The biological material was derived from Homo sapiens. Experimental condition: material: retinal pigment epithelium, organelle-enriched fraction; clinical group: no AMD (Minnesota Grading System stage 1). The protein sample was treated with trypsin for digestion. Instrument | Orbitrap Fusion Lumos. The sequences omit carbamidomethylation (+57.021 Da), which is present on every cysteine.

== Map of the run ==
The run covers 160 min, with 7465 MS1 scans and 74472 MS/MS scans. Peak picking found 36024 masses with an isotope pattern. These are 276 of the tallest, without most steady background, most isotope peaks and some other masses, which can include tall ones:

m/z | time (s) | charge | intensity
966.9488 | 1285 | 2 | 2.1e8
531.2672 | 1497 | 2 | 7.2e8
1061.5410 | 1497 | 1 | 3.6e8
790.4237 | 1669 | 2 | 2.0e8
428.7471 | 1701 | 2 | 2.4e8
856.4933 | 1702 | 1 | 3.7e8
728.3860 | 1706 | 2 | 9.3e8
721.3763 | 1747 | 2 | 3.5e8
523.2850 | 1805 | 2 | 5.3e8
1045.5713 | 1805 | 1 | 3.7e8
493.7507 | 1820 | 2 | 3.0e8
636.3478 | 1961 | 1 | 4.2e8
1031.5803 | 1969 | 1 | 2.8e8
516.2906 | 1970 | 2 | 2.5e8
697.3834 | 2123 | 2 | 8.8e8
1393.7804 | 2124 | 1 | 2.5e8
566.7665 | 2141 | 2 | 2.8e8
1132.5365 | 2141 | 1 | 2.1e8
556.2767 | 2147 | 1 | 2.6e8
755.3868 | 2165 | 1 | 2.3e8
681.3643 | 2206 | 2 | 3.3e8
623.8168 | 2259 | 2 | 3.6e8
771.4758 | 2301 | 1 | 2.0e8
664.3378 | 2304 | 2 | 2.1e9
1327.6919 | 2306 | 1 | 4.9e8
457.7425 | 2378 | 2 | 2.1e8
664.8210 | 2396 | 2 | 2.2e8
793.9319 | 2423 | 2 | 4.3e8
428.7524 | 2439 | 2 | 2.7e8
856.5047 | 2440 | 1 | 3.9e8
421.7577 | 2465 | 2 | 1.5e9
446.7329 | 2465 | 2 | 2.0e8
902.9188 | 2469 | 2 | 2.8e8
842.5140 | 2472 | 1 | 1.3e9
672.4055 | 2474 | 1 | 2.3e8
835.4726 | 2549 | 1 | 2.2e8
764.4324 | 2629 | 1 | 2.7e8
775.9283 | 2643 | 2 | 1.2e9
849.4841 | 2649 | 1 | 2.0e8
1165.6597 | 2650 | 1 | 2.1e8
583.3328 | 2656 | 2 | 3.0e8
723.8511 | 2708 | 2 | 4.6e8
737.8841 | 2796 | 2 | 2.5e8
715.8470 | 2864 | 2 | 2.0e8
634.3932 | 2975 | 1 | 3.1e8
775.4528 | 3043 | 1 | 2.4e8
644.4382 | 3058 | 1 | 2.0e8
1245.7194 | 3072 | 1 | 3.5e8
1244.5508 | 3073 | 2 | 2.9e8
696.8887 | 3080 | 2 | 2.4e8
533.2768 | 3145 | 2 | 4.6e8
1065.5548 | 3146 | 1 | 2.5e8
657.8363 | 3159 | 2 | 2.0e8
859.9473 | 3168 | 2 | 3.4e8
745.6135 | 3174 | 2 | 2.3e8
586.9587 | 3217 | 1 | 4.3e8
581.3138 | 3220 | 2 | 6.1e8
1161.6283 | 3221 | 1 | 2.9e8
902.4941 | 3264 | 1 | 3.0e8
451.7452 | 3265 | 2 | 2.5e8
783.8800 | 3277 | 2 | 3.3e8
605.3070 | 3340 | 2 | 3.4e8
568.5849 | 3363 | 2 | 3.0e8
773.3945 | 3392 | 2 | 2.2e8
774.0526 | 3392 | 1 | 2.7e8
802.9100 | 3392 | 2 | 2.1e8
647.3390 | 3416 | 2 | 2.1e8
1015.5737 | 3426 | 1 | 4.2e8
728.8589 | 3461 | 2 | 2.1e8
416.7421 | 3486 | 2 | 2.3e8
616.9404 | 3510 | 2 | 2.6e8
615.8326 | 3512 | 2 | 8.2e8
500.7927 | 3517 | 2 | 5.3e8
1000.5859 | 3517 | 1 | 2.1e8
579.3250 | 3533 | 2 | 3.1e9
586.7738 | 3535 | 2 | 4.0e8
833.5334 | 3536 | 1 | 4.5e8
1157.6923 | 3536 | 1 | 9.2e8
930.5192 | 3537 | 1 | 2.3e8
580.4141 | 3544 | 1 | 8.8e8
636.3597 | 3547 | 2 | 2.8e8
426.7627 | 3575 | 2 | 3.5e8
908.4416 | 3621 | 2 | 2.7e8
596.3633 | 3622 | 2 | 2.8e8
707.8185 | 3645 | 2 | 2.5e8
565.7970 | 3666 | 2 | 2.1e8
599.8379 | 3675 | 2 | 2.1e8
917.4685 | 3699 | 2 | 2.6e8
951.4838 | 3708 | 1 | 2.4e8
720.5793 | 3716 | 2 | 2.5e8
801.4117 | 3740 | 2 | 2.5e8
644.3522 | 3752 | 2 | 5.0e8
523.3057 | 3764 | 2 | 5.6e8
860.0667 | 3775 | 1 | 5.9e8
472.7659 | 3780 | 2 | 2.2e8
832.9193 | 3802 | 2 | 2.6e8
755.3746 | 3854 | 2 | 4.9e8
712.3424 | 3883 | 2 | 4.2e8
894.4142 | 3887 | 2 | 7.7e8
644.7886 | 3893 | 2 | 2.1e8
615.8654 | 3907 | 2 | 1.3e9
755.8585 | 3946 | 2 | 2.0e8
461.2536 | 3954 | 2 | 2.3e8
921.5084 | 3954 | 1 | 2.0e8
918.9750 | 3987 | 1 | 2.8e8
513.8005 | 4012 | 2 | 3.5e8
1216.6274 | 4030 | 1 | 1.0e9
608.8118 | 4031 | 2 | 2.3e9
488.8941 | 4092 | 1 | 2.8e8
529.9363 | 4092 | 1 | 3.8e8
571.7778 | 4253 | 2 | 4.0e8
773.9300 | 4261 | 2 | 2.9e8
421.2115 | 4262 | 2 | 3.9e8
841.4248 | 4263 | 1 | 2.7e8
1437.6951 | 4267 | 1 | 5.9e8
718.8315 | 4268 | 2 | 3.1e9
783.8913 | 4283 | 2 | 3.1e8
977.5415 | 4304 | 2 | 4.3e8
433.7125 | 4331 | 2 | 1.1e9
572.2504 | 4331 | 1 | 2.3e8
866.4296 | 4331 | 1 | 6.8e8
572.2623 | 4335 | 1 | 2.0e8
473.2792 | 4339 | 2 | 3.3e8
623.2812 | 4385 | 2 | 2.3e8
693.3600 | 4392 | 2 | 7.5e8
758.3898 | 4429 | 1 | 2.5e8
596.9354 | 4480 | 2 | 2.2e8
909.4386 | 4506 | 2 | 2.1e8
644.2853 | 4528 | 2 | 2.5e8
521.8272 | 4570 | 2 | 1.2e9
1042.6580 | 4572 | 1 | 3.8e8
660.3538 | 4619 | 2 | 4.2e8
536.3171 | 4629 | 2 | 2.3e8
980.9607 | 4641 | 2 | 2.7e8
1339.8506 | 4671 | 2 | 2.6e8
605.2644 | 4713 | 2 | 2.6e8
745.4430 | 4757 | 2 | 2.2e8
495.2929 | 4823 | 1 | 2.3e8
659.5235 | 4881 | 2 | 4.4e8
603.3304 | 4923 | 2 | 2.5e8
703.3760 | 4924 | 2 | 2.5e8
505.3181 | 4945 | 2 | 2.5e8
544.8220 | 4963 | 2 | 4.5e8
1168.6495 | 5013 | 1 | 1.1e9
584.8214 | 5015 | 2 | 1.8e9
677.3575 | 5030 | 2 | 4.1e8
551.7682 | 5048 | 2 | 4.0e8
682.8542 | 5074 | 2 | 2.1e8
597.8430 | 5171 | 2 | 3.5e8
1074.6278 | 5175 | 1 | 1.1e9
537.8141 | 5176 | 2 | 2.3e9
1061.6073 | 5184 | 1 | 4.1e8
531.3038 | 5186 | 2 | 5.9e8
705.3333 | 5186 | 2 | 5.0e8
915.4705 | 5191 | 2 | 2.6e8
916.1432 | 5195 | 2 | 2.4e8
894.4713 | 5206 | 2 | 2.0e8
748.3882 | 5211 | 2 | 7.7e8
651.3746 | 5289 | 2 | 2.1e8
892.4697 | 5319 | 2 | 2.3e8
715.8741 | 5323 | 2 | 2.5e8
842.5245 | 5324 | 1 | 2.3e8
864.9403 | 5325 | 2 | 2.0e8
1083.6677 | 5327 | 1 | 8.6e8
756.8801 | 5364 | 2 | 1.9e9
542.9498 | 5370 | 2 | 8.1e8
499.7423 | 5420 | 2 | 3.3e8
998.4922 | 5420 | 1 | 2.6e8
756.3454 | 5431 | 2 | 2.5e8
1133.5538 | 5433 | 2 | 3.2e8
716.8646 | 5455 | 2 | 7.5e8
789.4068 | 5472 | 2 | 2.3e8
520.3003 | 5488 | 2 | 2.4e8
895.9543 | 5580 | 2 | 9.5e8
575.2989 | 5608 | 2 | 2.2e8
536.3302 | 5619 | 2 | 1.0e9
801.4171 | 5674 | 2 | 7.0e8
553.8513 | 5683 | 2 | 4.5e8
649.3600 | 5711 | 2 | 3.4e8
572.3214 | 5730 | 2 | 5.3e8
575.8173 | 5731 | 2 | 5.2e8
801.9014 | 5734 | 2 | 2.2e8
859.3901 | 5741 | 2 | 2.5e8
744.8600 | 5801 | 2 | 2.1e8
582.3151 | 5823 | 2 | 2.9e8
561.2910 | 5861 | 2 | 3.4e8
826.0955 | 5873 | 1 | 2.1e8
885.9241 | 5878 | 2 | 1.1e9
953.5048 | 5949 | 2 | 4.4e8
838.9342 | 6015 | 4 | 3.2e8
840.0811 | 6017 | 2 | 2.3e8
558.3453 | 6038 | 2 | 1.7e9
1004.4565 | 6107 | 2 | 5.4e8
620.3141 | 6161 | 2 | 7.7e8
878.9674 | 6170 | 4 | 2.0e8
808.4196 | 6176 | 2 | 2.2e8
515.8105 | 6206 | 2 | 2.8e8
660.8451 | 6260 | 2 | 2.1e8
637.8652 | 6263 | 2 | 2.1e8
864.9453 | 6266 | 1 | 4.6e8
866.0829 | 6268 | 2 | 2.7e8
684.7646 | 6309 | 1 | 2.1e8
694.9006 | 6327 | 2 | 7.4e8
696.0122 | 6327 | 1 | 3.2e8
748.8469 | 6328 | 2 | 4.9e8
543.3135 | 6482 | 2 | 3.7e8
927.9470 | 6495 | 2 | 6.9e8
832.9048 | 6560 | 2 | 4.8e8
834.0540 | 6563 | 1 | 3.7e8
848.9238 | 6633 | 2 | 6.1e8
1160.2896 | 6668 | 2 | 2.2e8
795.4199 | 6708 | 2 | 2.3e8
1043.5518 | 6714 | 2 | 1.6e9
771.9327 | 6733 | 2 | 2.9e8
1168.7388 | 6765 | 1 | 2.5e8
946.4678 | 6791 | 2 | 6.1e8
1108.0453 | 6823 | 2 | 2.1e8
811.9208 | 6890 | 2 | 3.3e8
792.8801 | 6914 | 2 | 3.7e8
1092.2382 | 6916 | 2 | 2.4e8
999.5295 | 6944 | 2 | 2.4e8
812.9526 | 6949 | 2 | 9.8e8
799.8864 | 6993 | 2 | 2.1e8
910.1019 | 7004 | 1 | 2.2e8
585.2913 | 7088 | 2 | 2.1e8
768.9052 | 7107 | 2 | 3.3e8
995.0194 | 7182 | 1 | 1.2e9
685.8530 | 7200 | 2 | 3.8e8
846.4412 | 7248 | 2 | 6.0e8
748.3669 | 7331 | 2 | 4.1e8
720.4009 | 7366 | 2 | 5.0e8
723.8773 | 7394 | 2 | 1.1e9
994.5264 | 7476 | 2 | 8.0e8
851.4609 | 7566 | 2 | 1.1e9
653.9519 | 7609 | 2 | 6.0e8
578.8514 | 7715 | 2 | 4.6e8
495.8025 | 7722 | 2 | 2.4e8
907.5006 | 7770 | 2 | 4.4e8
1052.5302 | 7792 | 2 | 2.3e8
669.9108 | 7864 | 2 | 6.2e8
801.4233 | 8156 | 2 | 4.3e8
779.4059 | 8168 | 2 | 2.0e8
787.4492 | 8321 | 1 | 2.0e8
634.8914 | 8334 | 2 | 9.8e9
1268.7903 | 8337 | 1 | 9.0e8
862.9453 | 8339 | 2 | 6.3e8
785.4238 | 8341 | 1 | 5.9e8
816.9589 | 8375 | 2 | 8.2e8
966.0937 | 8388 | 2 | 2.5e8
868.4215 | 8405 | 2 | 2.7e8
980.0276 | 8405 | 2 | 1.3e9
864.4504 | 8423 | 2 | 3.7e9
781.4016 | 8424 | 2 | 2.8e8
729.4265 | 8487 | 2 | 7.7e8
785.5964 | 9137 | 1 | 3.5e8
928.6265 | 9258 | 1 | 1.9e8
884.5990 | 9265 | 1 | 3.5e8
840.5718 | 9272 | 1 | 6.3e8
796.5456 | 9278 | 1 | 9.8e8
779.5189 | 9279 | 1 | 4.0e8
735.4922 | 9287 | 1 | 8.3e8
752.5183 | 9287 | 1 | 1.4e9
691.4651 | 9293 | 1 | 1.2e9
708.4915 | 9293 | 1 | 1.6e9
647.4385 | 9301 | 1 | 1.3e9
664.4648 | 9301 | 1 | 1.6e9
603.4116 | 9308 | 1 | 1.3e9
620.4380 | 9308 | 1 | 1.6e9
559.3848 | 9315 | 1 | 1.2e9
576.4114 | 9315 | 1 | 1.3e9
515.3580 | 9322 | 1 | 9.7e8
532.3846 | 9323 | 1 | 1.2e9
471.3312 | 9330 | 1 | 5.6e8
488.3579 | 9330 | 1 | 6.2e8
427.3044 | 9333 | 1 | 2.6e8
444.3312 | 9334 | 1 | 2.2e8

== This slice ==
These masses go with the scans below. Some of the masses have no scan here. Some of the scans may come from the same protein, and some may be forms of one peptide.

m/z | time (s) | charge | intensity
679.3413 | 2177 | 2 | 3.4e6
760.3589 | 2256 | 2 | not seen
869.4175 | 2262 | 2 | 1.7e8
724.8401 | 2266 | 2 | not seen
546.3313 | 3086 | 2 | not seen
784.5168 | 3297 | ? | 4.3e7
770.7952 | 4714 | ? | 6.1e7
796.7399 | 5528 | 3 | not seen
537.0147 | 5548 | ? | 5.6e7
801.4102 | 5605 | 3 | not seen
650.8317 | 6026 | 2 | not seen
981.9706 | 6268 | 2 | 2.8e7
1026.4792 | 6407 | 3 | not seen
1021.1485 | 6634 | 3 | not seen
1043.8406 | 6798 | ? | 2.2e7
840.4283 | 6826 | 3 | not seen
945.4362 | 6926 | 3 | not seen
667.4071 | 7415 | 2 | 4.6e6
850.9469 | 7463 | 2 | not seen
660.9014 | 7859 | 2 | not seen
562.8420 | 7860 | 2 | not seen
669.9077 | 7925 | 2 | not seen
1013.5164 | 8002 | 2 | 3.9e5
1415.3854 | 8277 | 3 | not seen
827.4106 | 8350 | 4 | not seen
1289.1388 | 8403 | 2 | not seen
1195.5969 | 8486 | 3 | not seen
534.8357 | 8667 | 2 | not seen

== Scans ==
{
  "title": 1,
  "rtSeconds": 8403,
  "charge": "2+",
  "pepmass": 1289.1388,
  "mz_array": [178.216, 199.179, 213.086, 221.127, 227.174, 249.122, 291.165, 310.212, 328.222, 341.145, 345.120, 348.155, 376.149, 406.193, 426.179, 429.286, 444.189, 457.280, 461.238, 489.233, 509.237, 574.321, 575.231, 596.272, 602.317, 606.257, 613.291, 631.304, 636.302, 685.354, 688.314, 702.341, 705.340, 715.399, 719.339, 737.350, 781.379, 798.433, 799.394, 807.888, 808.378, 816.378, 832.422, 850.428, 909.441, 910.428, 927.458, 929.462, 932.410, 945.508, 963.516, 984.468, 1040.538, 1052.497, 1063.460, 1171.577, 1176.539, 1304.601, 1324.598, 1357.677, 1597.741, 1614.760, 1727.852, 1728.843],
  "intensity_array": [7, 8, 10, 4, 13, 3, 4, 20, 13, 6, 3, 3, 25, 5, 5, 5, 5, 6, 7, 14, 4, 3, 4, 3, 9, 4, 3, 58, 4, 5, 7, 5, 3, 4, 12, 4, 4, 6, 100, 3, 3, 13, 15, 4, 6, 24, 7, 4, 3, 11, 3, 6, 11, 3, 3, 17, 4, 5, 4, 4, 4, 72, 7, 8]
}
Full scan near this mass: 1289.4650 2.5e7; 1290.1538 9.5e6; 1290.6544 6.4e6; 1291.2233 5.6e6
Top candidate: LLTFPDYLPCSVMLQPAPQDSGK (prob. 99%)
Explained peaks: y8 (799.394) | y15 (1614.760) | y6 (631.304) | PDY internal (376.149) | y9-NH3 (910.428) | b3-H2O (310.212) | y11 (1171.577) | b7-H2O (832.422) | PDYL internal (489.233) | b2 (227.174) | b3 (328.222) | b8-H2O (945.508) | y10 (1040.538) | PD internal (213.086) | a2 (199.179) | y16 isotope (1728.843) | y9 (927.458) | PCSVML internal (688.314) | y16 (1727.852) | y9-H2O (909.441) | PQD internal (341.145) | b4-H2O (457.280) | y4 (406.193) | PCSV internal (444.189) | y7 (702.341) | y3 (291.165) | y15-NH3 (1597.741) | b7 (850.428) | TF-CO internal (221.127) | y8-H2O (781.379) | PCSVM internal (575.231) | y13 (1357.677) | PAPQD internal (509.237) | TF internal (249.122) | y6-H2O (613.291) | y15^2 (807.888) | PCS internal (345.120) | b8 (963.516)

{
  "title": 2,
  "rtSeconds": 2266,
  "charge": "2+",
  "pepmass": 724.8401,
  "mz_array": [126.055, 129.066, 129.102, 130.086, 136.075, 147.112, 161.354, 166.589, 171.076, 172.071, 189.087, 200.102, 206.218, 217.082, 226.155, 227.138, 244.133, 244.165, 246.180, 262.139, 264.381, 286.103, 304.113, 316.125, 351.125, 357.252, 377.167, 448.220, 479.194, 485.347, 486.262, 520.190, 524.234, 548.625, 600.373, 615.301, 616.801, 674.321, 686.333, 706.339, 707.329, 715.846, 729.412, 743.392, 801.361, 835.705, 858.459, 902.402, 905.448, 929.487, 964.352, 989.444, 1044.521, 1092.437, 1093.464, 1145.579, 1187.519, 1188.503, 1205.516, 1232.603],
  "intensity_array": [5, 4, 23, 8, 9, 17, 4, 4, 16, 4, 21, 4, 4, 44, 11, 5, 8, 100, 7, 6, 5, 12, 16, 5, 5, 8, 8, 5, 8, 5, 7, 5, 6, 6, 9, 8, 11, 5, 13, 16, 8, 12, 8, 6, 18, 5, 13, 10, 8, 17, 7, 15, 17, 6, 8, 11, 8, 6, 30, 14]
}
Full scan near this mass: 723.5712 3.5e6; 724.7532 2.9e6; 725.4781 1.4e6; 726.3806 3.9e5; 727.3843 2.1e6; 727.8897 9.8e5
Top candidate: TDSTDAEEDKIPK (prob. 99%)
Explained peaks: y2 (244.165) | b2 (217.082) | b11 (1205.516) | y1-H2O (129.102) | a2 (189.087) | y9 (1044.521) | y8 (929.487) | y1 (147.112) | b3 (304.113) | y11 (1232.603) | y7 (858.459) | parent-H2O^2 (715.846) | b3-H2O (286.103) | y11^2 (616.801) | y2-H2O (226.155) | y10 (1145.579) | y5 (600.373) | y6 (729.412) | b11-H2O (1187.519) | y3 (357.252) | y1-NH3 (130.086) | b9 (964.352) | b10 (1092.437) | b11-NH3 (1188.503) | b5 (520.190) | y4 (485.347) | y12^2 (674.321) | y2-NH3 (227.138)

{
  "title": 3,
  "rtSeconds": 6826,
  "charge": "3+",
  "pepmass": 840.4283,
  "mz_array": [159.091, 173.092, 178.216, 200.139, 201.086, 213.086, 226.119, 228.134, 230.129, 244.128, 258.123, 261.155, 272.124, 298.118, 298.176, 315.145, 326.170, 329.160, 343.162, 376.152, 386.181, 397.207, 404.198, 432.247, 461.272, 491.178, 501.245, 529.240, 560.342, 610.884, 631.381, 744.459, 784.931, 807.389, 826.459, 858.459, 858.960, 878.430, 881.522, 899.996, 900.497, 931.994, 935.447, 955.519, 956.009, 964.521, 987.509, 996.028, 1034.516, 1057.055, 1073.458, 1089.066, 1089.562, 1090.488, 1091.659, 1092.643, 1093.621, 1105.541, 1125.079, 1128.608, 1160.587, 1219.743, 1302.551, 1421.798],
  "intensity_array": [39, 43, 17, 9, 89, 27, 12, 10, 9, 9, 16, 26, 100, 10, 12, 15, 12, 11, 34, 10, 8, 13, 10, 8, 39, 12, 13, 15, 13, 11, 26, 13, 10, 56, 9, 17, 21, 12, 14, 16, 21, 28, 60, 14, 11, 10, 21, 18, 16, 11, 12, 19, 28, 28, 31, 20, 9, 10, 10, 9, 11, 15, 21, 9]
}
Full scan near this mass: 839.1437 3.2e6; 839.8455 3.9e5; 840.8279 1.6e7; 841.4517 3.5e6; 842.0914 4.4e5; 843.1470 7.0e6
Top candidate: AEAAWQFFM(ox)SDKPLHLAVSLNK (prob. 99%)
Explained peaks: b3 (272.124) | b2 (201.086) | a2 (173.092) | imm W (159.091) | y4 (461.272) | b4 (343.162) | y10 (1091.659) | y18^2 isotope (1089.562) | y16^2 (931.994) | y6 (631.381) | y2 (261.155) | y15^2 isotope (858.960) | y17-NH3^2 (987.509) | y16-CH4SO^2 isotope (900.497) | y18^2 (1089.066) | y17^2 (996.028) | y15^2 (858.459) | AW internal (258.123) | y16-CH4SO^2 (899.996) | WQ internal (315.145) | b5 (529.240) | y11 (1219.743) | y8 (881.522) | y5 (560.342) | y7 (744.459) | a5 (501.245) | AAW internal (329.160) | y14^2 (784.931) | y15-CH4SO^2 (826.459) | y13 (1421.798) | AW-CO internal (230.129) | a3 (244.128) | AWQ internal (386.181)
Further peaks fit a co-eluting peptide: NIGDINQDGYPDIAVGAPYDDLGK, charge 3, m/z 840.73; its peaks: b2 (228.134) | y4 (432.247) | y7 (807.389) | y8 (878.430) | y9 (935.447) | y10 (1034.516) | b12 (1302.551)

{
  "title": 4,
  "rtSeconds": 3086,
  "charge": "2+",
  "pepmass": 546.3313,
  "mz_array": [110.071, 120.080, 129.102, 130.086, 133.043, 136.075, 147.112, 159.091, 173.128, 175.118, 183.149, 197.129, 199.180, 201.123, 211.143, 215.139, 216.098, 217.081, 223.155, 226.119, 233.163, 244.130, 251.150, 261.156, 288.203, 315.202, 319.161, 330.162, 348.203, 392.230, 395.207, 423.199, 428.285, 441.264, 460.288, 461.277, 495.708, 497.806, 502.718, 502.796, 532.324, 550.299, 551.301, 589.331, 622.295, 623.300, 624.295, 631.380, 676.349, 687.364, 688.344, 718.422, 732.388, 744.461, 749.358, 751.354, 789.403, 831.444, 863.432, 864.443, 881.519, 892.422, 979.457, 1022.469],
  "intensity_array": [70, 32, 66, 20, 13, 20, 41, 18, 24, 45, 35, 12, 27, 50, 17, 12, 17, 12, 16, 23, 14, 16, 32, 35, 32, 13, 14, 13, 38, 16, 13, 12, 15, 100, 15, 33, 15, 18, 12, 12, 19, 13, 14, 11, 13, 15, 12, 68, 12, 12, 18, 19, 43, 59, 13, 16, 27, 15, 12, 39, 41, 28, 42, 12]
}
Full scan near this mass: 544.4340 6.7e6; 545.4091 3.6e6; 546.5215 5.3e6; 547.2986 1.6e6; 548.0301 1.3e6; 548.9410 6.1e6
Relative to scan 3, the neutral mass is about 1427.62 Da lighter. The peaks in common include scan 3's y2, y7 and y8.
Top candidate: PLHLAVSLNK (prob. 99%)
Explained peaks: y8^2 (441.264) | imm H (110.071) | y1-H2O (129.102) | y7 (744.461) | y1 (147.112) | y8 (881.519) | b3 (348.203) | a2 (183.149) | y2 (261.156) | y1-NH3 (130.086) | b5 (532.324) | b7 (718.422) | y9^2 (497.806) | b2 (211.143) | y2-NH3 (244.130)

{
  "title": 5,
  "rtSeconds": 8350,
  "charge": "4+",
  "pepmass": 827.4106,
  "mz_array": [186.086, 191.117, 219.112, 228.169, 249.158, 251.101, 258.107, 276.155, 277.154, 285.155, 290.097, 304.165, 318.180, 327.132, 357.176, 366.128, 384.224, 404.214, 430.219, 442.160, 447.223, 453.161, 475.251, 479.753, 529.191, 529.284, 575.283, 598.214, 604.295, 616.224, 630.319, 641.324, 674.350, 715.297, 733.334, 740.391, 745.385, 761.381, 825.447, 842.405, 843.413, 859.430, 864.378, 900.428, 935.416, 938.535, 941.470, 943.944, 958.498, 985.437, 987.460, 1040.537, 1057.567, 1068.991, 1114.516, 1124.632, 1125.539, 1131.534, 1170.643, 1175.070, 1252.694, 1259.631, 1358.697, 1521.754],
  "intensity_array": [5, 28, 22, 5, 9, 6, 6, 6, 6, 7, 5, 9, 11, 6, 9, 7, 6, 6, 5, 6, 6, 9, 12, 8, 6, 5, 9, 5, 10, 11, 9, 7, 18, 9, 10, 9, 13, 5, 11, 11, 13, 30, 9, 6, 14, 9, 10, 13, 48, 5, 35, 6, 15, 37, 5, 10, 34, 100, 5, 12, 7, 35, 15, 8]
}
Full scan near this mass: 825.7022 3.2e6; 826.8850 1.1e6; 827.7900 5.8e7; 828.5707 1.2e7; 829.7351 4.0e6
Top candidate: AFVEQVANVVLYSSDYYVKPVAMEEAQEK (prob. 99%)
Explained peaks: y10 (1131.534) | b9 (958.498) | y18^2 (1068.991) | y11 (1259.631) | y17^2 (987.460) | y19^2 (1125.539) | b8 (859.430) | a2 (191.117) | b2 (219.112) | b6 (674.350) | y12 (1358.697) | b10 (1057.567) | y8 (935.416) | y16^2 (943.944) | b7 (745.385) | y20^2 (1175.070) | y4 (475.251) | b3 (318.180) | b8-NH3 (842.405) | y5 (604.295) | y6 (733.334) | b9-NH3 (941.470) | YSSD internal (453.161) | y7 (864.378) | b5 (575.283) | LY-CO internal (249.158) | VEQ internal (357.176) | y11^2 (630.319) | y13 (1521.754) | SDY internal (366.128) | VAN internal (285.155) | DYY internal (442.160) | y15^2 (900.428) | y2 (276.155) | SDYY internal (529.191) | b4 (447.223) | VANV internal (384.224) | YY internal (327.132) | b10-NH3 (1040.537) | EQ internal (258.107) | YS internal (251.101) | LY internal (277.154) | y3 (404.214) | y13^2 (761.381) | y10-NH3 (1114.516) | AN internal (186.086) | b11 (1170.643) | VK internal (228.169) | SSD internal (290.097)

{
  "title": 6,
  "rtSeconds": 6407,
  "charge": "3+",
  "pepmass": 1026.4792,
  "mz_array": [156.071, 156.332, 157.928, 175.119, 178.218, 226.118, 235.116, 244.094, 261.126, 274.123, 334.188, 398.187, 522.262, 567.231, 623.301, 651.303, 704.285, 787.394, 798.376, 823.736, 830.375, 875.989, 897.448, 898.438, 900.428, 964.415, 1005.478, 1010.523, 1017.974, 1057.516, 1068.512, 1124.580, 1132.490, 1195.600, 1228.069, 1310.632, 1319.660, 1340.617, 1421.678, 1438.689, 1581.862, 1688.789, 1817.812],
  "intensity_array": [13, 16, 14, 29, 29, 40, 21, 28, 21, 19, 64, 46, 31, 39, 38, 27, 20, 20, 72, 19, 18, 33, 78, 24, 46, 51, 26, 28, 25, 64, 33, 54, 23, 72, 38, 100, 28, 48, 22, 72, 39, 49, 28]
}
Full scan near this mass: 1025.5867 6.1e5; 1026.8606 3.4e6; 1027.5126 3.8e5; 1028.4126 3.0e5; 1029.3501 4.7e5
Top candidate: LM(ox)HPQPEDPAKESYQDANLVFEEFAR (prob. 99%)
Explained peaks: y11 (1310.632) | y7 (897.448) | y6 (798.376) | y10 (1195.600) | y12 (1438.689) | b3-CH4SO (334.188) | y18^2 (1057.516) | y9 (1124.580) | b8 (964.415) | y14 (1688.789) | y23^2 (1340.617) | b3 (398.187) | y15-H2O^2 (900.428) | PQ internal (226.118) | y21^2 (1228.069) | b5 (623.301) | b10-CH4SO (1068.512) | y4 (522.262) | y1 (175.119) | y8 (1010.523) | y15 (1817.812) | y5 (651.303) | b10 (1132.490) | y12-NH3 (1421.678) | HP internal (235.116) | b2 (261.126)

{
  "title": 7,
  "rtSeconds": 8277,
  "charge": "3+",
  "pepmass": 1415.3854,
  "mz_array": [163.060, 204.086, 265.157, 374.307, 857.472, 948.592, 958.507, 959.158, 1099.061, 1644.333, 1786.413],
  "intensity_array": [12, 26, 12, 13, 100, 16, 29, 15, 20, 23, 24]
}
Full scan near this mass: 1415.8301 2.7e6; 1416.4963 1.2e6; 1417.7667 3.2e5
Top candidate: AFVEQVANVVLYSSDYYVKPVAMEEAQEKVPPNSTLTK (prob. 60%) or other (prob. 40%)
Explained peaks: y8 (857.472) | b9 (958.507) | y20^2 (1099.061)

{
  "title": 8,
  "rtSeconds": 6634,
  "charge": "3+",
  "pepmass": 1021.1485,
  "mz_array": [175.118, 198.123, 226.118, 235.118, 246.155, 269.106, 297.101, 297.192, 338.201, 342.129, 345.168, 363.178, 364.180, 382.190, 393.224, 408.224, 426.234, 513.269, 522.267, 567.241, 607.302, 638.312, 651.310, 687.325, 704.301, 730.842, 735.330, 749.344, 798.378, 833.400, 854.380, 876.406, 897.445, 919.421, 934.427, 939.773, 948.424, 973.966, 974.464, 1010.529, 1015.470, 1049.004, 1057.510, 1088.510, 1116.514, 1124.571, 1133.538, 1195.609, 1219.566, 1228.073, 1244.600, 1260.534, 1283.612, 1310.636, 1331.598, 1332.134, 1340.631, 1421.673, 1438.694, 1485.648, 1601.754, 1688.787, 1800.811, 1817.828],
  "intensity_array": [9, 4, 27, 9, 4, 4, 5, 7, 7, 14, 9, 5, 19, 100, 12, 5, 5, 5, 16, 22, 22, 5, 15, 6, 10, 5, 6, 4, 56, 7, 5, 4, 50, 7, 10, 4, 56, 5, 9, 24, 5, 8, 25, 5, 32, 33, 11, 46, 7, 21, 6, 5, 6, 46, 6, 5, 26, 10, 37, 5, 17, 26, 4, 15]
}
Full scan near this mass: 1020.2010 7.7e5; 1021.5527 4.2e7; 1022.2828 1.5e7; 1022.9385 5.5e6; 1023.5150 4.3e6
Compared with scan 6, the neutral mass is about 15.99 Da lighter. Shared peaks include that scan's y10, y11, y12, y14, y15, y18^2, y21^2 and y23^2. Moved by the same mass: scan 6's b3 to 382.190, b5 to 607.302, b8 to 948.424, b10 to 1116.514.
Top candidate: LMHPQPEDPAKESYQDANLVFEEFAR (prob. 99%)
Explained peaks: b3 (382.190) | y6 (798.378) | b8 (948.424) | y7 (897.445) | y11 (1310.636) | y10 (1195.609) | y12 (1438.694) | y9 (1124.571) | b10 (1116.514) | PQ internal (226.118) | y23^2 (1340.631) | y14 (1688.787) | y18^2 (1057.510) | y8 (1010.529) | PQPED internal (567.241) | b5 (607.302) | y21^2 (1228.073) | b3-H2O (364.180) | y13 (1601.754) | y4 (522.267) | y5 (651.310) | y15 (1817.828) | PED internal (342.129) | y3 (393.224) | y12-NH3 (1421.673) | y1 (175.118) | HP internal (235.118) | y18-NH3^2 (1049.004) | PAK internal (297.192) | y21-NH3^2 (1219.566) | b7 (833.400) | b12^2 (687.325) | b11 (1244.600) | parent-NH3^3 (1015.470) | PAKES internal (513.269) | PAKE internal (426.234) | b13^2 (730.842) | HPQ internal (363.178) | PEDPAK internal (638.312) | PQ-CO internal (198.123) | y2 (246.155) | y15-NH3 (1800.811) | y24^3 (939.773) | MH internal (269.106) | b15^2 (876.406)

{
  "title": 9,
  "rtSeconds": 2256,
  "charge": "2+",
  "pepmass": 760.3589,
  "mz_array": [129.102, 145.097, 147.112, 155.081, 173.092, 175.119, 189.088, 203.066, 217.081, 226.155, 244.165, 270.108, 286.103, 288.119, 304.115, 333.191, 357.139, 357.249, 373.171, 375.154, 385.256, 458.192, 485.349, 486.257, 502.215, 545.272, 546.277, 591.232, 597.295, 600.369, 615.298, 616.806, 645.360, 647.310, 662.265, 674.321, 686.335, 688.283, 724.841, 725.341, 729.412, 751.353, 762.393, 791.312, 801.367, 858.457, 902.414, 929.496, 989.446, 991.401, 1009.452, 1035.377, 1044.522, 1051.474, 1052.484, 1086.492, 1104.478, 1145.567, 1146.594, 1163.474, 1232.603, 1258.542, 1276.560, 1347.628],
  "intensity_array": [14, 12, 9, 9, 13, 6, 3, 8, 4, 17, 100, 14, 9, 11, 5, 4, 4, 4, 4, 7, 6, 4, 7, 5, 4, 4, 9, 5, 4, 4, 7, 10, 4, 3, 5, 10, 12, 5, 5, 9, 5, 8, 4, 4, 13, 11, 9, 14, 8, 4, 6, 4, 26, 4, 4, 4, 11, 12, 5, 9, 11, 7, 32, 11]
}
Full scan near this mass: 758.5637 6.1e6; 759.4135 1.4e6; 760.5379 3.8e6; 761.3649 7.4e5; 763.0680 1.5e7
Against scan 2, the neutral mass is about 71.04 Da heavier. Recurring here: that scan's y6, y7, y8, y9, y10, y11, y11^2 and y12^2. Shifted by that mass: that scan's b2 to 288.119 (b3 here), b3 to 375.154 (b4 here), b5 to 591.232 (b6 here), b9 to 1035.377 (b10 here), b10 to 1163.474 (b11 here).
Top candidate: ATDSTDAEEDKIPK (prob. 99%)
Explained peaks: y2 (244.165) | b12 (1276.560) | y9 (1044.522) | y2-H2O (226.155) | b3-H2O (270.108) | y1-H2O (129.102) | y8 (929.496) | b2 (173.092) | a2 (145.097) | y10 (1145.567) | y7 (858.457) | y11 (1232.603) | b3 (288.119) | y12 (1347.628) | y11^2 (616.806) | y12^2 (674.321) | TDS-H2O internal (286.103) | y1 (147.112) | b2-H2O (155.081) | b11 (1163.474) | parent-H2O^2 (751.353) | DS internal (203.066) | y4 (485.349) | b12-H2O (1258.542) | b4 (375.154) | TDS internal (304.115) | b6 (591.232) | b7 (662.265) | y6 (729.412) | y13^2 (724.841) | EDKI internal (486.257) | y3 (357.249) | b4-H2O (357.139) | EEDK internal (502.215) | y5 (600.369) | EDK internal (373.171) | TD internal (217.081) | b5-H2O (458.192) | b8 (791.312) | b10 (1035.377) | ST internal (189.088)

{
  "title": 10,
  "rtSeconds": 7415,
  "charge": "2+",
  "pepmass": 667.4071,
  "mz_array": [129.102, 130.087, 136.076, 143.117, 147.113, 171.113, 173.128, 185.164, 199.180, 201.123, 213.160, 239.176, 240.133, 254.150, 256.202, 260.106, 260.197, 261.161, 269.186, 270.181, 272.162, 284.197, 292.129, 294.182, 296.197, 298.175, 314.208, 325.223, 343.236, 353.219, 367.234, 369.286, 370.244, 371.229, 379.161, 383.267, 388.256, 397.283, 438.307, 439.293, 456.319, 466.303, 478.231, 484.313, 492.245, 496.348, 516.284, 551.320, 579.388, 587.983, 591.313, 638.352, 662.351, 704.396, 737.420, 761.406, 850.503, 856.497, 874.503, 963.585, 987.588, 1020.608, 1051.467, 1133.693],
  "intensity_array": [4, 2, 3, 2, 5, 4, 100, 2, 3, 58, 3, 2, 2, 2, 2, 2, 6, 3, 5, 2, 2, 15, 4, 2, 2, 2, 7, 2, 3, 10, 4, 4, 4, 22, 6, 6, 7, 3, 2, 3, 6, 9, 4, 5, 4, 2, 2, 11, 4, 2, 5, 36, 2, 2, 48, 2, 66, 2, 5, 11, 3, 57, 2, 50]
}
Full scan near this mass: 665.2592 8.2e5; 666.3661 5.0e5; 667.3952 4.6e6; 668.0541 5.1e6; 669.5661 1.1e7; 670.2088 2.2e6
Top candidate: TVLGILVSYQIK (prob. 99%)
Explained peaks: a2 (173.128) | y7 (850.503) | b2 (201.123) | y9 (1020.608) | y10 (1133.693) | y6 (737.420) | y5 (638.352) | b4 (371.229) | LGI internal (284.197) | y4 (551.320) | y8 (963.585) | b4-H2O (353.219) | b5-H2O (466.303) | y3 (388.256) | b3 (314.208) | SYQ internal (379.161) | a5 (456.319) | VLGI internal (383.267) | y2 (260.197) | b5 (484.313) | y1 (147.113) | y1-H2O (129.102) | YQ internal (292.129) | y3-H2O (370.244) | LG internal (171.113) | SYQI internal (492.245) | VSYQ internal (478.231) | b6-H2O (579.388) | LGIL internal (397.283) | VL internal (213.160) | a4 (343.236) | imm Y (136.076) | VLG internal (270.181) | b3-H2O (296.197) | VL-CO internal (185.164) | LG-CO internal (143.117) | y1-NH3 (130.087)

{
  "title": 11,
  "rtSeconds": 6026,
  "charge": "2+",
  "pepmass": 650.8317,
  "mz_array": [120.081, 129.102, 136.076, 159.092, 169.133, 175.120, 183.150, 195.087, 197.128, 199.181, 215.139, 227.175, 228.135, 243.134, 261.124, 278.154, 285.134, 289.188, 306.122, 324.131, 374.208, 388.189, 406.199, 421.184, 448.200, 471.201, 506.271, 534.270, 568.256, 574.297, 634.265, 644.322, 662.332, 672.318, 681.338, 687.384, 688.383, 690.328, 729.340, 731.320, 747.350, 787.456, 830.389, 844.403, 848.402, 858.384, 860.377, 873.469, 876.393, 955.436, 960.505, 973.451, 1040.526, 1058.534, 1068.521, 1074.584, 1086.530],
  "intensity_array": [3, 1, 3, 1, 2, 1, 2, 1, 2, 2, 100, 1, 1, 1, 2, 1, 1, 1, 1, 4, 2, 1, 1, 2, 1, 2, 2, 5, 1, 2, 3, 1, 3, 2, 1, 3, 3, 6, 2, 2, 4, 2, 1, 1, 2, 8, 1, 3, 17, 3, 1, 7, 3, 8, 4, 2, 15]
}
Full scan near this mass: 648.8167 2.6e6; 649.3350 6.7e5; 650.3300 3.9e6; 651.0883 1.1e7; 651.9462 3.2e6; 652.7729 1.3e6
Top candidate: EIYFHGEPIPV (prob. 99%)
Explained peaks: y2 (215.139) | b7 (876.393) | b9 (1086.530) | y9 (1058.534) | b7-H2O (858.384) | b8 (973.451) | b5 (690.328) | b9-H2O (1068.521) | b6 (747.350) | HGE internal (324.131) | imm Y (136.076) | y9-H2O (1040.526) | b8-H2O (955.436) | a5 (662.332) | imm F (120.081) | FHGE internal (471.201) | b5-H2O (672.318) | HGEP internal (421.184) | a7 (848.402) | y2-H2O (197.128) | b6-H2O (729.340) | YFH internal (448.200) | FH internal (285.134) | b3 (406.199) | b3-H2O (388.189) | b2 (243.134) | HG internal (195.087) | HGE-H2O internal (306.122)

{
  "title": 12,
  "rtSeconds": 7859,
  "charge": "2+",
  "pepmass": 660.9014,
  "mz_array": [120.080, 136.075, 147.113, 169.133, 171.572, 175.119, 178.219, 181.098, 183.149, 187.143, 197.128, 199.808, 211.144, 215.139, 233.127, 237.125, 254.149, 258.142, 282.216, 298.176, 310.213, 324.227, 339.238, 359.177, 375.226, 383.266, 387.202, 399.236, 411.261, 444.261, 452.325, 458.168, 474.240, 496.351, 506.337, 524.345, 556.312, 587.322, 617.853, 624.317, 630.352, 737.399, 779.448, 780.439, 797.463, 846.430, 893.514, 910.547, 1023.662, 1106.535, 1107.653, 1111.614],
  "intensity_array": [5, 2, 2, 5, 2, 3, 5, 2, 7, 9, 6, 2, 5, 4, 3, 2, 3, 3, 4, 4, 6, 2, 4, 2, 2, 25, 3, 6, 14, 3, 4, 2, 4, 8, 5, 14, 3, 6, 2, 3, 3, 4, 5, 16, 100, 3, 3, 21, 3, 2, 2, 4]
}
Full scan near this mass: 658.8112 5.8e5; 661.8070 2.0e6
Top candidate: TLT(-h2o)LLPLLANNR (prob. 50%) or T(-h2o)LTLLPLLANNR (prob. 40%) or other (prob. 10%)
Too few site-determining ions to place the modification firmly.
Explained peaks, taking the likeliest candidate: y7 (797.463) | a4 (383.266) | y8 (910.547) | y7-NH3 (780.439) | b4 (411.261) | b5 (524.345) | a2 (187.143) | a5 (496.351) | LP-CO internal (183.149) | LT(-h2o)L internal (310.213) | y5 (587.322) | b2-H2O (197.128) | y7^2 (399.236) | b5-H2O (506.337) | LP internal (211.144) | b2 (215.139) | y4 (474.240) | b3 (298.176) | y8-NH3 (893.514) | y1 (175.119) | LLP internal (324.227)

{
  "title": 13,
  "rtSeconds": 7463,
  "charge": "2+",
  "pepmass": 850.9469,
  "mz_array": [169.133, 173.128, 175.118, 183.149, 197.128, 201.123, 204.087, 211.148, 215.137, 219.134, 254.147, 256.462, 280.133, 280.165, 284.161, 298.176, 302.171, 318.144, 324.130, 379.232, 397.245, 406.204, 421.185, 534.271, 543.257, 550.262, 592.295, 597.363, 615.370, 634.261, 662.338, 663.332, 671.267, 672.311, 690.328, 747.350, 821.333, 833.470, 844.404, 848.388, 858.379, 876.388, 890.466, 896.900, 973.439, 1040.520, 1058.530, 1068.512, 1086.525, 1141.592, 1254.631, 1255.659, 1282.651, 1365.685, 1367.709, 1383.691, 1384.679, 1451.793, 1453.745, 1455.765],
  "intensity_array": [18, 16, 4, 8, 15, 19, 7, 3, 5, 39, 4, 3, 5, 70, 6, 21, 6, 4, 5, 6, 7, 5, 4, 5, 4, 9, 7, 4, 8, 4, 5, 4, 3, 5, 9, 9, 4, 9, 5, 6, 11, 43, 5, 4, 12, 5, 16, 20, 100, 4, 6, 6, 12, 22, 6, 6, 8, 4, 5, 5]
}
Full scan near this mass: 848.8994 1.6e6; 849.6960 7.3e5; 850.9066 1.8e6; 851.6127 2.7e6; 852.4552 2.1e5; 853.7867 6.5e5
Relative to scan 11, the neutral mass is about 400.23 Da heavier. Shared peaks include scan 11's b3, b5, b6, b7, b8 and b9. Shifted by that mass: that scan's y2 to 615.370 (y6 here).
Top candidate: EIYFHGEPIPVTVTV (prob. 99%)
Explained peaks: b9 (1086.525) | PVT-H2O internal (280.165) | b7 (876.388) | y2 (219.134) | b12-H2O (1365.685) | PVT internal (298.176) | b9-H2O (1068.512) | y2-H2O (201.123) | PV-CO internal (169.133) | a9 (1058.530) | PV internal (197.128) | b8 (973.439) | b11 (1282.651) | b7-H2O (858.379) | b5 (690.328) | b6 (747.350) | y6 (615.370) | b10^2 (592.295) | PVTV internal (397.245) | TVT-H2O internal (284.161) | TVT internal (302.171) | b12 (1383.691) | a7 (848.388) | HGE internal (324.130) | b5-H2O (672.311) | a2 (215.137) | b3 (406.204) | y6-H2O (597.363) | HGEP internal (421.185)

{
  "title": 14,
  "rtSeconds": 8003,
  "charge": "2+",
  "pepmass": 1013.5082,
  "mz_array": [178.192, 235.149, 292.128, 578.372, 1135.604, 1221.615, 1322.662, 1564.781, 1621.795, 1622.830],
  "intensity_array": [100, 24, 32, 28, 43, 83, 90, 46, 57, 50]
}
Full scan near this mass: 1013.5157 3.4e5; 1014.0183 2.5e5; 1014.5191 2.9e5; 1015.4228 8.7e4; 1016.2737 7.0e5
Top candidate: SGFLGELTSSEVATEVPFR (prob. 90%)
Explained peaks: y12 (1322.662) | y11 (1221.615) | y15 (1621.795) | y14 (1564.781) | b3 (292.128)

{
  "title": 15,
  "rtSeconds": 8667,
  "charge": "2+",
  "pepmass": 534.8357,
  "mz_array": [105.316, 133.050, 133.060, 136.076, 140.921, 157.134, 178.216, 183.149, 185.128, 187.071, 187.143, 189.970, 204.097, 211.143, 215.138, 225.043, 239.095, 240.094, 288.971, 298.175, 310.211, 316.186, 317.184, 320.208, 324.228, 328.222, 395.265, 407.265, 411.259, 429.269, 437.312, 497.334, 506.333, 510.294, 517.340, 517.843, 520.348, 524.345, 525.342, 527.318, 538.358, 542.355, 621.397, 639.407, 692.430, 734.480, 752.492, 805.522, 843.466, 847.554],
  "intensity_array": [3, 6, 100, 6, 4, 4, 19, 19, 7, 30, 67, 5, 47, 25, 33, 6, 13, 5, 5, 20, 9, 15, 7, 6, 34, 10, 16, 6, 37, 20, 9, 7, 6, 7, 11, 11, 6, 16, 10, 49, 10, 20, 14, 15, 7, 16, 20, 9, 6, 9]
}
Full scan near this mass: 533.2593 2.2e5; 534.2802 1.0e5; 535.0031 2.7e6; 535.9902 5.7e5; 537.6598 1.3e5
Top candidate: TLTLLPLLAN (prob. 99%)
Explained peaks: y1 (133.060) | a2 (187.143) | y5 (527.318) | y2 (204.097) | b4-H2O (411.259) | LLP internal (324.228) | b2 (215.138) | y2-NH3 (187.071) | LP internal (211.143) | b5 (542.355) | b7 (752.492) | b4 (429.269) | b3-H2O (298.175) | LP-CO internal (183.149) | b5-H2O (524.345) | b7-H2O (734.480) | PLLA internal (395.265) | b6 (639.407) | b3 (316.186) | b6-H2O (621.397) | LTL internal (328.222) | LTL-H2O internal (310.211) | LLPL internal (437.312) | LA internal (185.128) | y3 (317.184) | y5-NH3 (510.294) | LA-CO internal (157.134)

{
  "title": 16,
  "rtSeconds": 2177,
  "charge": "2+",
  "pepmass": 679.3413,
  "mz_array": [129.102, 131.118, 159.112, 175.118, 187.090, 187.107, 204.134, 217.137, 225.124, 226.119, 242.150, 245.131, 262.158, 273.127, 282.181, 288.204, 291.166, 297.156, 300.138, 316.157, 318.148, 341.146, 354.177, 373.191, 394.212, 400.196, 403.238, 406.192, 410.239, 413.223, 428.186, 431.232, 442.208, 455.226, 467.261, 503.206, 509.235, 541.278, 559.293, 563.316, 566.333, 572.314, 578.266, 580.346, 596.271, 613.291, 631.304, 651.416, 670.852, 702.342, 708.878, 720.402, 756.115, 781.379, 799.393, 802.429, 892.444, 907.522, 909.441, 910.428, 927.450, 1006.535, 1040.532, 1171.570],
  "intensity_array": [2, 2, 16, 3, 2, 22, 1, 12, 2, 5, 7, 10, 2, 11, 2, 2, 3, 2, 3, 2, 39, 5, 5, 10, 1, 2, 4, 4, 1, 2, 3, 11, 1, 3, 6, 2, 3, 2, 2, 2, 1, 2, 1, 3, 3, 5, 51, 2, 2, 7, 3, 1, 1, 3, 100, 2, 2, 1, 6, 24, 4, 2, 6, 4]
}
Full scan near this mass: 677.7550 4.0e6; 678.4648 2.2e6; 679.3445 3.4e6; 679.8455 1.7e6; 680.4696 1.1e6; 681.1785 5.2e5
Relative to scan 1, the neutral mass is about 1219.59 Da lighter. The peaks in common include that scan's y3, y4, y6, y7, y8, y9, y10 and y11.
Top candidate: SVMLQPAPQDSGK (prob. 99%)
Explained peaks: y8 (799.393) | y6 (631.304) | b3 (318.148) | y9-NH3 (910.428) | b2 (187.107) | a2 (159.112) | ML-CO internal (217.137) | b4 (431.232) | MLQ internal (373.191) | ML internal (245.131) | y7 (702.342) | LQ internal (242.150) | y9-H2O (909.441) | y10 (1040.532) | y6-H2O (613.291) | PQD internal (341.146) | QP internal (226.119) | y4 (406.192) | y9 (927.450) | y11 (1171.570) | a4 (403.238) | y8-H2O (781.379) | y9-H2O^2 (455.226) | y3 (291.166) | PAPQD internal (509.235) | b3-H2O (300.138) | PAPQDS internal (596.271) | b4-H2O (413.223) | b5 (559.293) | y8^2 (400.196) | QPA internal (297.156) | y6^2 (316.157) | b5-H2O (541.278) | y1-H2O (129.102) | y2 (204.134) | LQPA internal (410.239)

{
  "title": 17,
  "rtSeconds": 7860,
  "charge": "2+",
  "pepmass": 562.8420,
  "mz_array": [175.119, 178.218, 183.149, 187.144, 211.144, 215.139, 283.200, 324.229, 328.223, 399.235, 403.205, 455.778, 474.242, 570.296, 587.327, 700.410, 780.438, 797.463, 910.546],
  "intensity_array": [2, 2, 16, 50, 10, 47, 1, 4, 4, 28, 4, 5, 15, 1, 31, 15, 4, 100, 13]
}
Top candidate: TLLPLLANNR (prob. 99%)
Explained peaks: y7 (797.463) | a2 (187.144) | b2 (215.139) | y5 (587.327) | y7^2 (399.235) | LP-CO internal (183.149) | y4 (474.242) | y6 (700.410) | y8 (910.546) | LP internal (211.144) | y8^2 (455.778) | LLP internal (324.229) | y7-NH3 (780.438) | y3 (403.205) | b3 (328.223) | y1 (175.119) | y5-NH3 (570.296)

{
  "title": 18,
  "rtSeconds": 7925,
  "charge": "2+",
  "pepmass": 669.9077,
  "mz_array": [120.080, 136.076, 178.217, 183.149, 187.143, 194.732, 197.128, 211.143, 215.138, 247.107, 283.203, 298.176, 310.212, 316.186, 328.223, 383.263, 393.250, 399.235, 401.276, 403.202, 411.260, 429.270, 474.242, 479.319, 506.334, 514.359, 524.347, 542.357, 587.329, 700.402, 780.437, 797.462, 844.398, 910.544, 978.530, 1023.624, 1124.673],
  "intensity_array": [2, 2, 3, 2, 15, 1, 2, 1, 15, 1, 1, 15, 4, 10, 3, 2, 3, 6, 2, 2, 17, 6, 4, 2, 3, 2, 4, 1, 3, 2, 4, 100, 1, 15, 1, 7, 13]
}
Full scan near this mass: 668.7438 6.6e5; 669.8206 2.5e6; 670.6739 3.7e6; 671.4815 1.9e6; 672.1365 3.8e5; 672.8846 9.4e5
Compared with scan 17, the neutral mass is about 214.13 Da heavier. Recurring here: scan 17's b2, y3, y4, y5, y6, y7, y7^2 and y8. Shifted by that mass: scan 17's b3 to 542.357 (b5 here).
Top candidate: TLTLLPLLANNR (prob. 99%)
Explained peaks: y7 (797.462) | b4-H2O (411.260) | b2 (215.138) | b3-H2O (298.176) | y8 (910.544) | a2 (187.143) | y10 (1124.673) | b3 (316.186) | y9 (1023.624) | b4 (429.270) | y7^2 (399.235) | y7-NH3 (780.437) | y4 (474.242) | b5-H2O (524.347) | LTL-H2O internal (310.212) | LTL internal (328.223) | y5 (587.329) | y6 (700.402) | LP-CO internal (183.149) | y3 (403.202) | a5 (514.359) | b2-H2O (197.128) | a4 (401.276) | b5 (542.357) | LP internal (211.143)

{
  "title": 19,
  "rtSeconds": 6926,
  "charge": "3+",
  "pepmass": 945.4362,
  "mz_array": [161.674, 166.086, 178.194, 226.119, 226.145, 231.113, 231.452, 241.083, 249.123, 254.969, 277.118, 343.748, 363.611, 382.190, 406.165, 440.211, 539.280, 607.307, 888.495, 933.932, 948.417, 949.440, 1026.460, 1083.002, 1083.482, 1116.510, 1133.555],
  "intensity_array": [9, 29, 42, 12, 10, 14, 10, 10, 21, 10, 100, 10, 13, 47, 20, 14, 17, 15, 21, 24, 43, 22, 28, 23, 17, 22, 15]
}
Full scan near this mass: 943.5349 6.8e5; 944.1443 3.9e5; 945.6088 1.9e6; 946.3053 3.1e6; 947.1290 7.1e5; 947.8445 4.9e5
Against scan 8, the neutral mass is about 227.14 Da lighter. The peaks in common include scan 8's b3, b5, b8 and b10. Moved by the same mass: that scan's y3 to 166.086 (y1 here), y11 to 1083.482 (y9 here).
Top candidate: LMHPQPEDPAKESYQDANLVFEEF (prob. 90%)
Explained peaks: y2-H2O (277.118) | b3 (382.190) | b8 (948.417) | y1 (166.086) | b18^2 (1026.460) | b16^2 (933.932) | b19^2 (1083.002) | b10 (1116.510) | y3-H2O (406.165) | y9 (1083.482) | b5 (607.307) | PQ internal (226.119)

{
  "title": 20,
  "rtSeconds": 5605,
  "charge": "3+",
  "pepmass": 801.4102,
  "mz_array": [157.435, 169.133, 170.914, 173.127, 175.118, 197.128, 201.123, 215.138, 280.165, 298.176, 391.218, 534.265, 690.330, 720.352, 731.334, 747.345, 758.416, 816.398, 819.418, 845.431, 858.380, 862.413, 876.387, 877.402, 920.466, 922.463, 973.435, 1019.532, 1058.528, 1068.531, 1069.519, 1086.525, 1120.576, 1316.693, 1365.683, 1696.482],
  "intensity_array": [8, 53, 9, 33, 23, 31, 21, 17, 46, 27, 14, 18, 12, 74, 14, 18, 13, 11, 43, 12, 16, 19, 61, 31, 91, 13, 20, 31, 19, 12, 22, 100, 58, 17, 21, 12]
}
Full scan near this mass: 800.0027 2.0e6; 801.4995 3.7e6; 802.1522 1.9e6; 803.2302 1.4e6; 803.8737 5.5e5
Compared with scan 13, the neutral mass is about 701.33 Da heavier. Recurring here: scan 13's b5, b6, b7, b8 and b9. Moved by the same mass: that scan's y2 to 920.466 (y8 here), y6 to 1316.693 (y12 here).
Top candidate: EIYFHGEPIPVTVTVTNNTE(me)K (prob. 85%) or other (prob. 15%)
Explained peaks: b9 (1086.525) | y8 (920.466) | y6 (720.352) | b7 (876.387) | y10 (1120.576) | PV-CO internal (169.133) | PVT-H2O internal (280.165) | y7 (819.418) | VT-CO internal (173.127) | y9 (1019.532) | PV internal (197.128) | PVT internal (298.176) | b12-H2O (1365.683) | VT internal (201.123) | b8 (973.435) | a9 (1058.528) | b6 (747.345) | a2 (215.138) | y12 (1316.693) | b7-H2O (858.380) | y3 (391.218) | b5 (690.330)

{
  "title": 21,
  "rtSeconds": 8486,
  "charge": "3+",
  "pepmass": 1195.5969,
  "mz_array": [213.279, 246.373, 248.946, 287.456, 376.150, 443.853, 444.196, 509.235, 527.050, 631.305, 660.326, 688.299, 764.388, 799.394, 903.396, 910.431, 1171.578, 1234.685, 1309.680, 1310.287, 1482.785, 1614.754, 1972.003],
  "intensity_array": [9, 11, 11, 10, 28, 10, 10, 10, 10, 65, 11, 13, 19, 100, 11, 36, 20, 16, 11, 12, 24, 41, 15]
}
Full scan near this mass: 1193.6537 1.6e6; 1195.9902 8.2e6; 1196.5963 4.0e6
Compared with scan 1, this peptide measures about 1007.51 Da heavier. Shared peaks include that scan's y6, y8, y11 and y15. Shifted by that mass: scan 1's b2 to 1234.685 (b11 here).
Top candidate: KLGSNTYPFLLTFPDYLPCSVMLQPAPQDSGK (prob. 60%) or other (prob. 40%)
Explained peaks: y8 (799.394) | y6 (631.305) | y15 (1614.754) | y9-NH3 (910.431) | PDY internal (376.150) | b13 (1482.785) | y11 (1171.578) | b7 (764.388) | b11 (1234.685) | TYPF internal (509.235)

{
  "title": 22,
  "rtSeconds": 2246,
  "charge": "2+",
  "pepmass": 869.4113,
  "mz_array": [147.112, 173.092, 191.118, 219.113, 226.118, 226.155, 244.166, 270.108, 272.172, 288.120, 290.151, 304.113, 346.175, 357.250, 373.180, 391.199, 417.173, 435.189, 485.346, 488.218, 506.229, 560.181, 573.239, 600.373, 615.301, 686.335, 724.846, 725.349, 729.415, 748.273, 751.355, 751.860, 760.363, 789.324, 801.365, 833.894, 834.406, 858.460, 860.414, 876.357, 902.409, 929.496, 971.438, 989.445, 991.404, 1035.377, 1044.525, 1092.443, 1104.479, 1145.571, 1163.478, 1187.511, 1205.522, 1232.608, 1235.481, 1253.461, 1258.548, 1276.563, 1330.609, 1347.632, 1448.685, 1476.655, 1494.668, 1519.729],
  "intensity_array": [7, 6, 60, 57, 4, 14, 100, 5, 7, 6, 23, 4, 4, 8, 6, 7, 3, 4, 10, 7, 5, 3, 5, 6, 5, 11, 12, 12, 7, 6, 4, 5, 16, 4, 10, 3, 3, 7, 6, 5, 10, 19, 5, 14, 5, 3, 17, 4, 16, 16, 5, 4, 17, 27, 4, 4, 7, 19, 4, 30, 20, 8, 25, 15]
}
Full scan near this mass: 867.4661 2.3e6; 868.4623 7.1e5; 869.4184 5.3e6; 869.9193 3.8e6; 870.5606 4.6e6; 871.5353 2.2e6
Relative to scan 9, the neutral mass is about 218.10 Da heavier. The peaks in common include that scan's y6, y7, y8, y9, y10, y11, y12 and y13^2. Shifted by that mass: scan 9's b2 to 391.199 (b4 here), b3 to 506.229 (b5 here), b12 to 1494.668 (b14 here).
Top candidate: AFATDSTDAEEDKIPK (prob. 99%)
Explained peaks: y2 (244.166) | a2 (191.118) | b2 (219.113) | y12 (1347.632) | y11 (1232.608) | b14 (1494.668) | b3 (290.151) | y13 (1448.685) | y8 (929.496) | y9 (1044.525) | y10 (1145.571) | y14^2 (760.363) | y14 (1519.729) | y2-H2O (226.155) | y13^2 isotope (725.349) | y13^2 (724.846) | y4 (485.346) | b14-H2O (1476.655) | y3 (357.250) | y1 (147.112) | y7 (858.460) | y6 (729.415) | b4 (391.199) | b5-H2O (488.218) | y5 (600.373) | ATD internal (288.120) | AT internal (173.092) | parent-H2O^2 (860.414) | ATD-H2O internal (270.108) | b10-H2O (991.404) | b5 (506.229) | y14-H2O^2 isotope (751.860) | y14-H2O^2 (751.355) | b12-H2O (1235.481) | TDS internal (304.113) | FATD internal (435.189) | y12-NH3 (1330.609) | y15^2 (833.894)

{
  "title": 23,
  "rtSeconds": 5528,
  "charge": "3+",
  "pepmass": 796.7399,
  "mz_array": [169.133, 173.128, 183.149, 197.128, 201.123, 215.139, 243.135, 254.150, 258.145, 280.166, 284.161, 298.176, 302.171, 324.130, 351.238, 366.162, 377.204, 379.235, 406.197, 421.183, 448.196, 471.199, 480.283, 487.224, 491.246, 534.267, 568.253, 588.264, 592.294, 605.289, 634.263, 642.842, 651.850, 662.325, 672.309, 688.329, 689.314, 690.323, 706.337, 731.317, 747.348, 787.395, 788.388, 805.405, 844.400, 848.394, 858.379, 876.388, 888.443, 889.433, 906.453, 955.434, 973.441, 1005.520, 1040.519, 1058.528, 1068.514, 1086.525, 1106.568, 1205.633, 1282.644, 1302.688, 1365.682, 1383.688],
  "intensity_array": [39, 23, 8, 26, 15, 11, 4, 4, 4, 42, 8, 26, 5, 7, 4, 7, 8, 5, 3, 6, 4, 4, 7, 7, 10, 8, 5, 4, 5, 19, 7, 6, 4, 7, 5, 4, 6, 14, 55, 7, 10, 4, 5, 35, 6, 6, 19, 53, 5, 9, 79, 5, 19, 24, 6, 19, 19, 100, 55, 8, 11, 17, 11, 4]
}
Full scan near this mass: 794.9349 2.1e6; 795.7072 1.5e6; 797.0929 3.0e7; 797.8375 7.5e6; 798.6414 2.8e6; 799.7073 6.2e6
Against scan 20, this peptide measures about 14.01 Da lighter. Recurring here: that scan's b5, b6, b7, b8 and b9. Shifted by that mass: scan 20's y3 to 377.204, y6 to 706.337, y7 to 805.405, y8 to 906.453, y9 to 1005.520.
Top candidate: EIYFHGEPIPVTVTVTNNTEK (prob. 99%)
Explained peaks: b9 (1086.525) | y8 (906.453) | y6 (706.337) | y10 (1106.568) | b7 (876.388) | PVT-H2O internal (280.166) | PV-CO internal (169.133) | y7 (805.405) | PVT internal (298.176) | PV internal (197.128) | y9 (1005.520) | VT-CO internal (173.128) | b7-H2O (858.379) | b8 (973.441) | a9 (1058.528) | b9-H2O (1068.514) | y5 (605.289) | y12 (1302.688) | VT internal (201.123) | b5 (690.323) | b11 (1282.644) | b12-H2O (1365.682) | a2 (215.139) | b6 (747.348) | y4 (491.246) | y8-NH3 (889.433) | y11 (1205.633) | TVT-H2O internal (284.161) | y3 (377.204) | a5 (662.325) | HGE internal (324.130) | b8^2 (487.224) | y12-H2O^2 (642.842) | y6-NH3 (689.314) | HGEP internal (421.183) | a7 (848.394) | b5-H2O (672.309) | TVT internal (302.171) | y8-H2O (888.443) | b10^2 (592.294) | b8-H2O (955.434) | FHGE internal (471.199) | y2-H2O (258.145) | y6-H2O (688.329) | b12 (1383.688) | y7-H2O (787.395) | YFH internal (448.196) | y5-NH3 (588.264) | y12^2 (651.850) | b2 (243.135) | b3 (406.197)

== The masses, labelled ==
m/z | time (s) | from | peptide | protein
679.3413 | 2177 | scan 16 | SVMLQPAPQDSGK | SAG
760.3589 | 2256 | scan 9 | ATDSTDAEEDKIPK | SAG
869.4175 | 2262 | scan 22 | AFATDSTDAEEDKIPK | SAG
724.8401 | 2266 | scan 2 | TDSTDAEEDKIPK | SAG
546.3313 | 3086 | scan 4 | PLHLAVSLNK | SAG
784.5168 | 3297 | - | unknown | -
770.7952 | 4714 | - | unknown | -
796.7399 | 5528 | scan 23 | EIYFHGEPIPVTVTVTNNTEK | SAG
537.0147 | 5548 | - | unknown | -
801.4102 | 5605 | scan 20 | EIYFHGEPIPVTVTVTNNTE(me)K | SAG
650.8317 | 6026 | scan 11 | EIYFHGEPIPV | SAG
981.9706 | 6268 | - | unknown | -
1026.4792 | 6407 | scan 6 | LM(ox)HPQPEDPAKESYQDANLVFEEFAR | SAG
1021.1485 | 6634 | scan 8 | LMHPQPEDPAKESYQDANLVFEEFAR | SAG
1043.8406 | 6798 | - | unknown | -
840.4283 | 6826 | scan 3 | AEAAWQFFM(ox)SDKPLHLAVSLNK | SAG
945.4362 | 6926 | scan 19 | LMHPQPEDPAKESYQDANLVFEEF | SAG
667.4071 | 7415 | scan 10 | TVLGILVSYQIK | SAG
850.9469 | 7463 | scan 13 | EIYFHGEPIPVTVTV | SAG
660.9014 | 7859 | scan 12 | TLT(-h2o)LLPLLANNR (site uncertain) | SAG
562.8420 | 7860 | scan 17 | TLLPLLANNR | SAG
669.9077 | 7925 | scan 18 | TLTLLPLLANNR | SAG
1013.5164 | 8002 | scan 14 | SGFLGELTSSEVATEVPFR | SAG
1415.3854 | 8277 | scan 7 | AFVEQVANVVLYSSDYYVKPVAMEEAQEKVPPNSTLTK (uncertain) | SAG, if the peptide is right
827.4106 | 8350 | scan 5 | AFVEQVANVVLYSSDYYVKPVAMEEAQEK | SAG
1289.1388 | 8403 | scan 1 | LLTFPDYLPCSVMLQPAPQDSGK | SAG
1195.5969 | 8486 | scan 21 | KLGSNTYPFLLTFPDYLPCSVMLQPAPQDSGK (uncertain) | SAG, if the peptide is right
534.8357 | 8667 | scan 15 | TLTLLPLLAN | SAG

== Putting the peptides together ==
- Scans 1, 2, 3, 4, 5, 6, 8, 9, 10, 11, 12, 13, 14, 15, 16, 17, 18, 19, 20, 22 and 23: 18 peptides of S-arrestin (SAG, P10523). These scans cover residues 123-145, 155-170, 194-236, 243-271, 281-292, 323-334 and 340-384 of its 405 residues. Scans 7 and 21 may belong here too.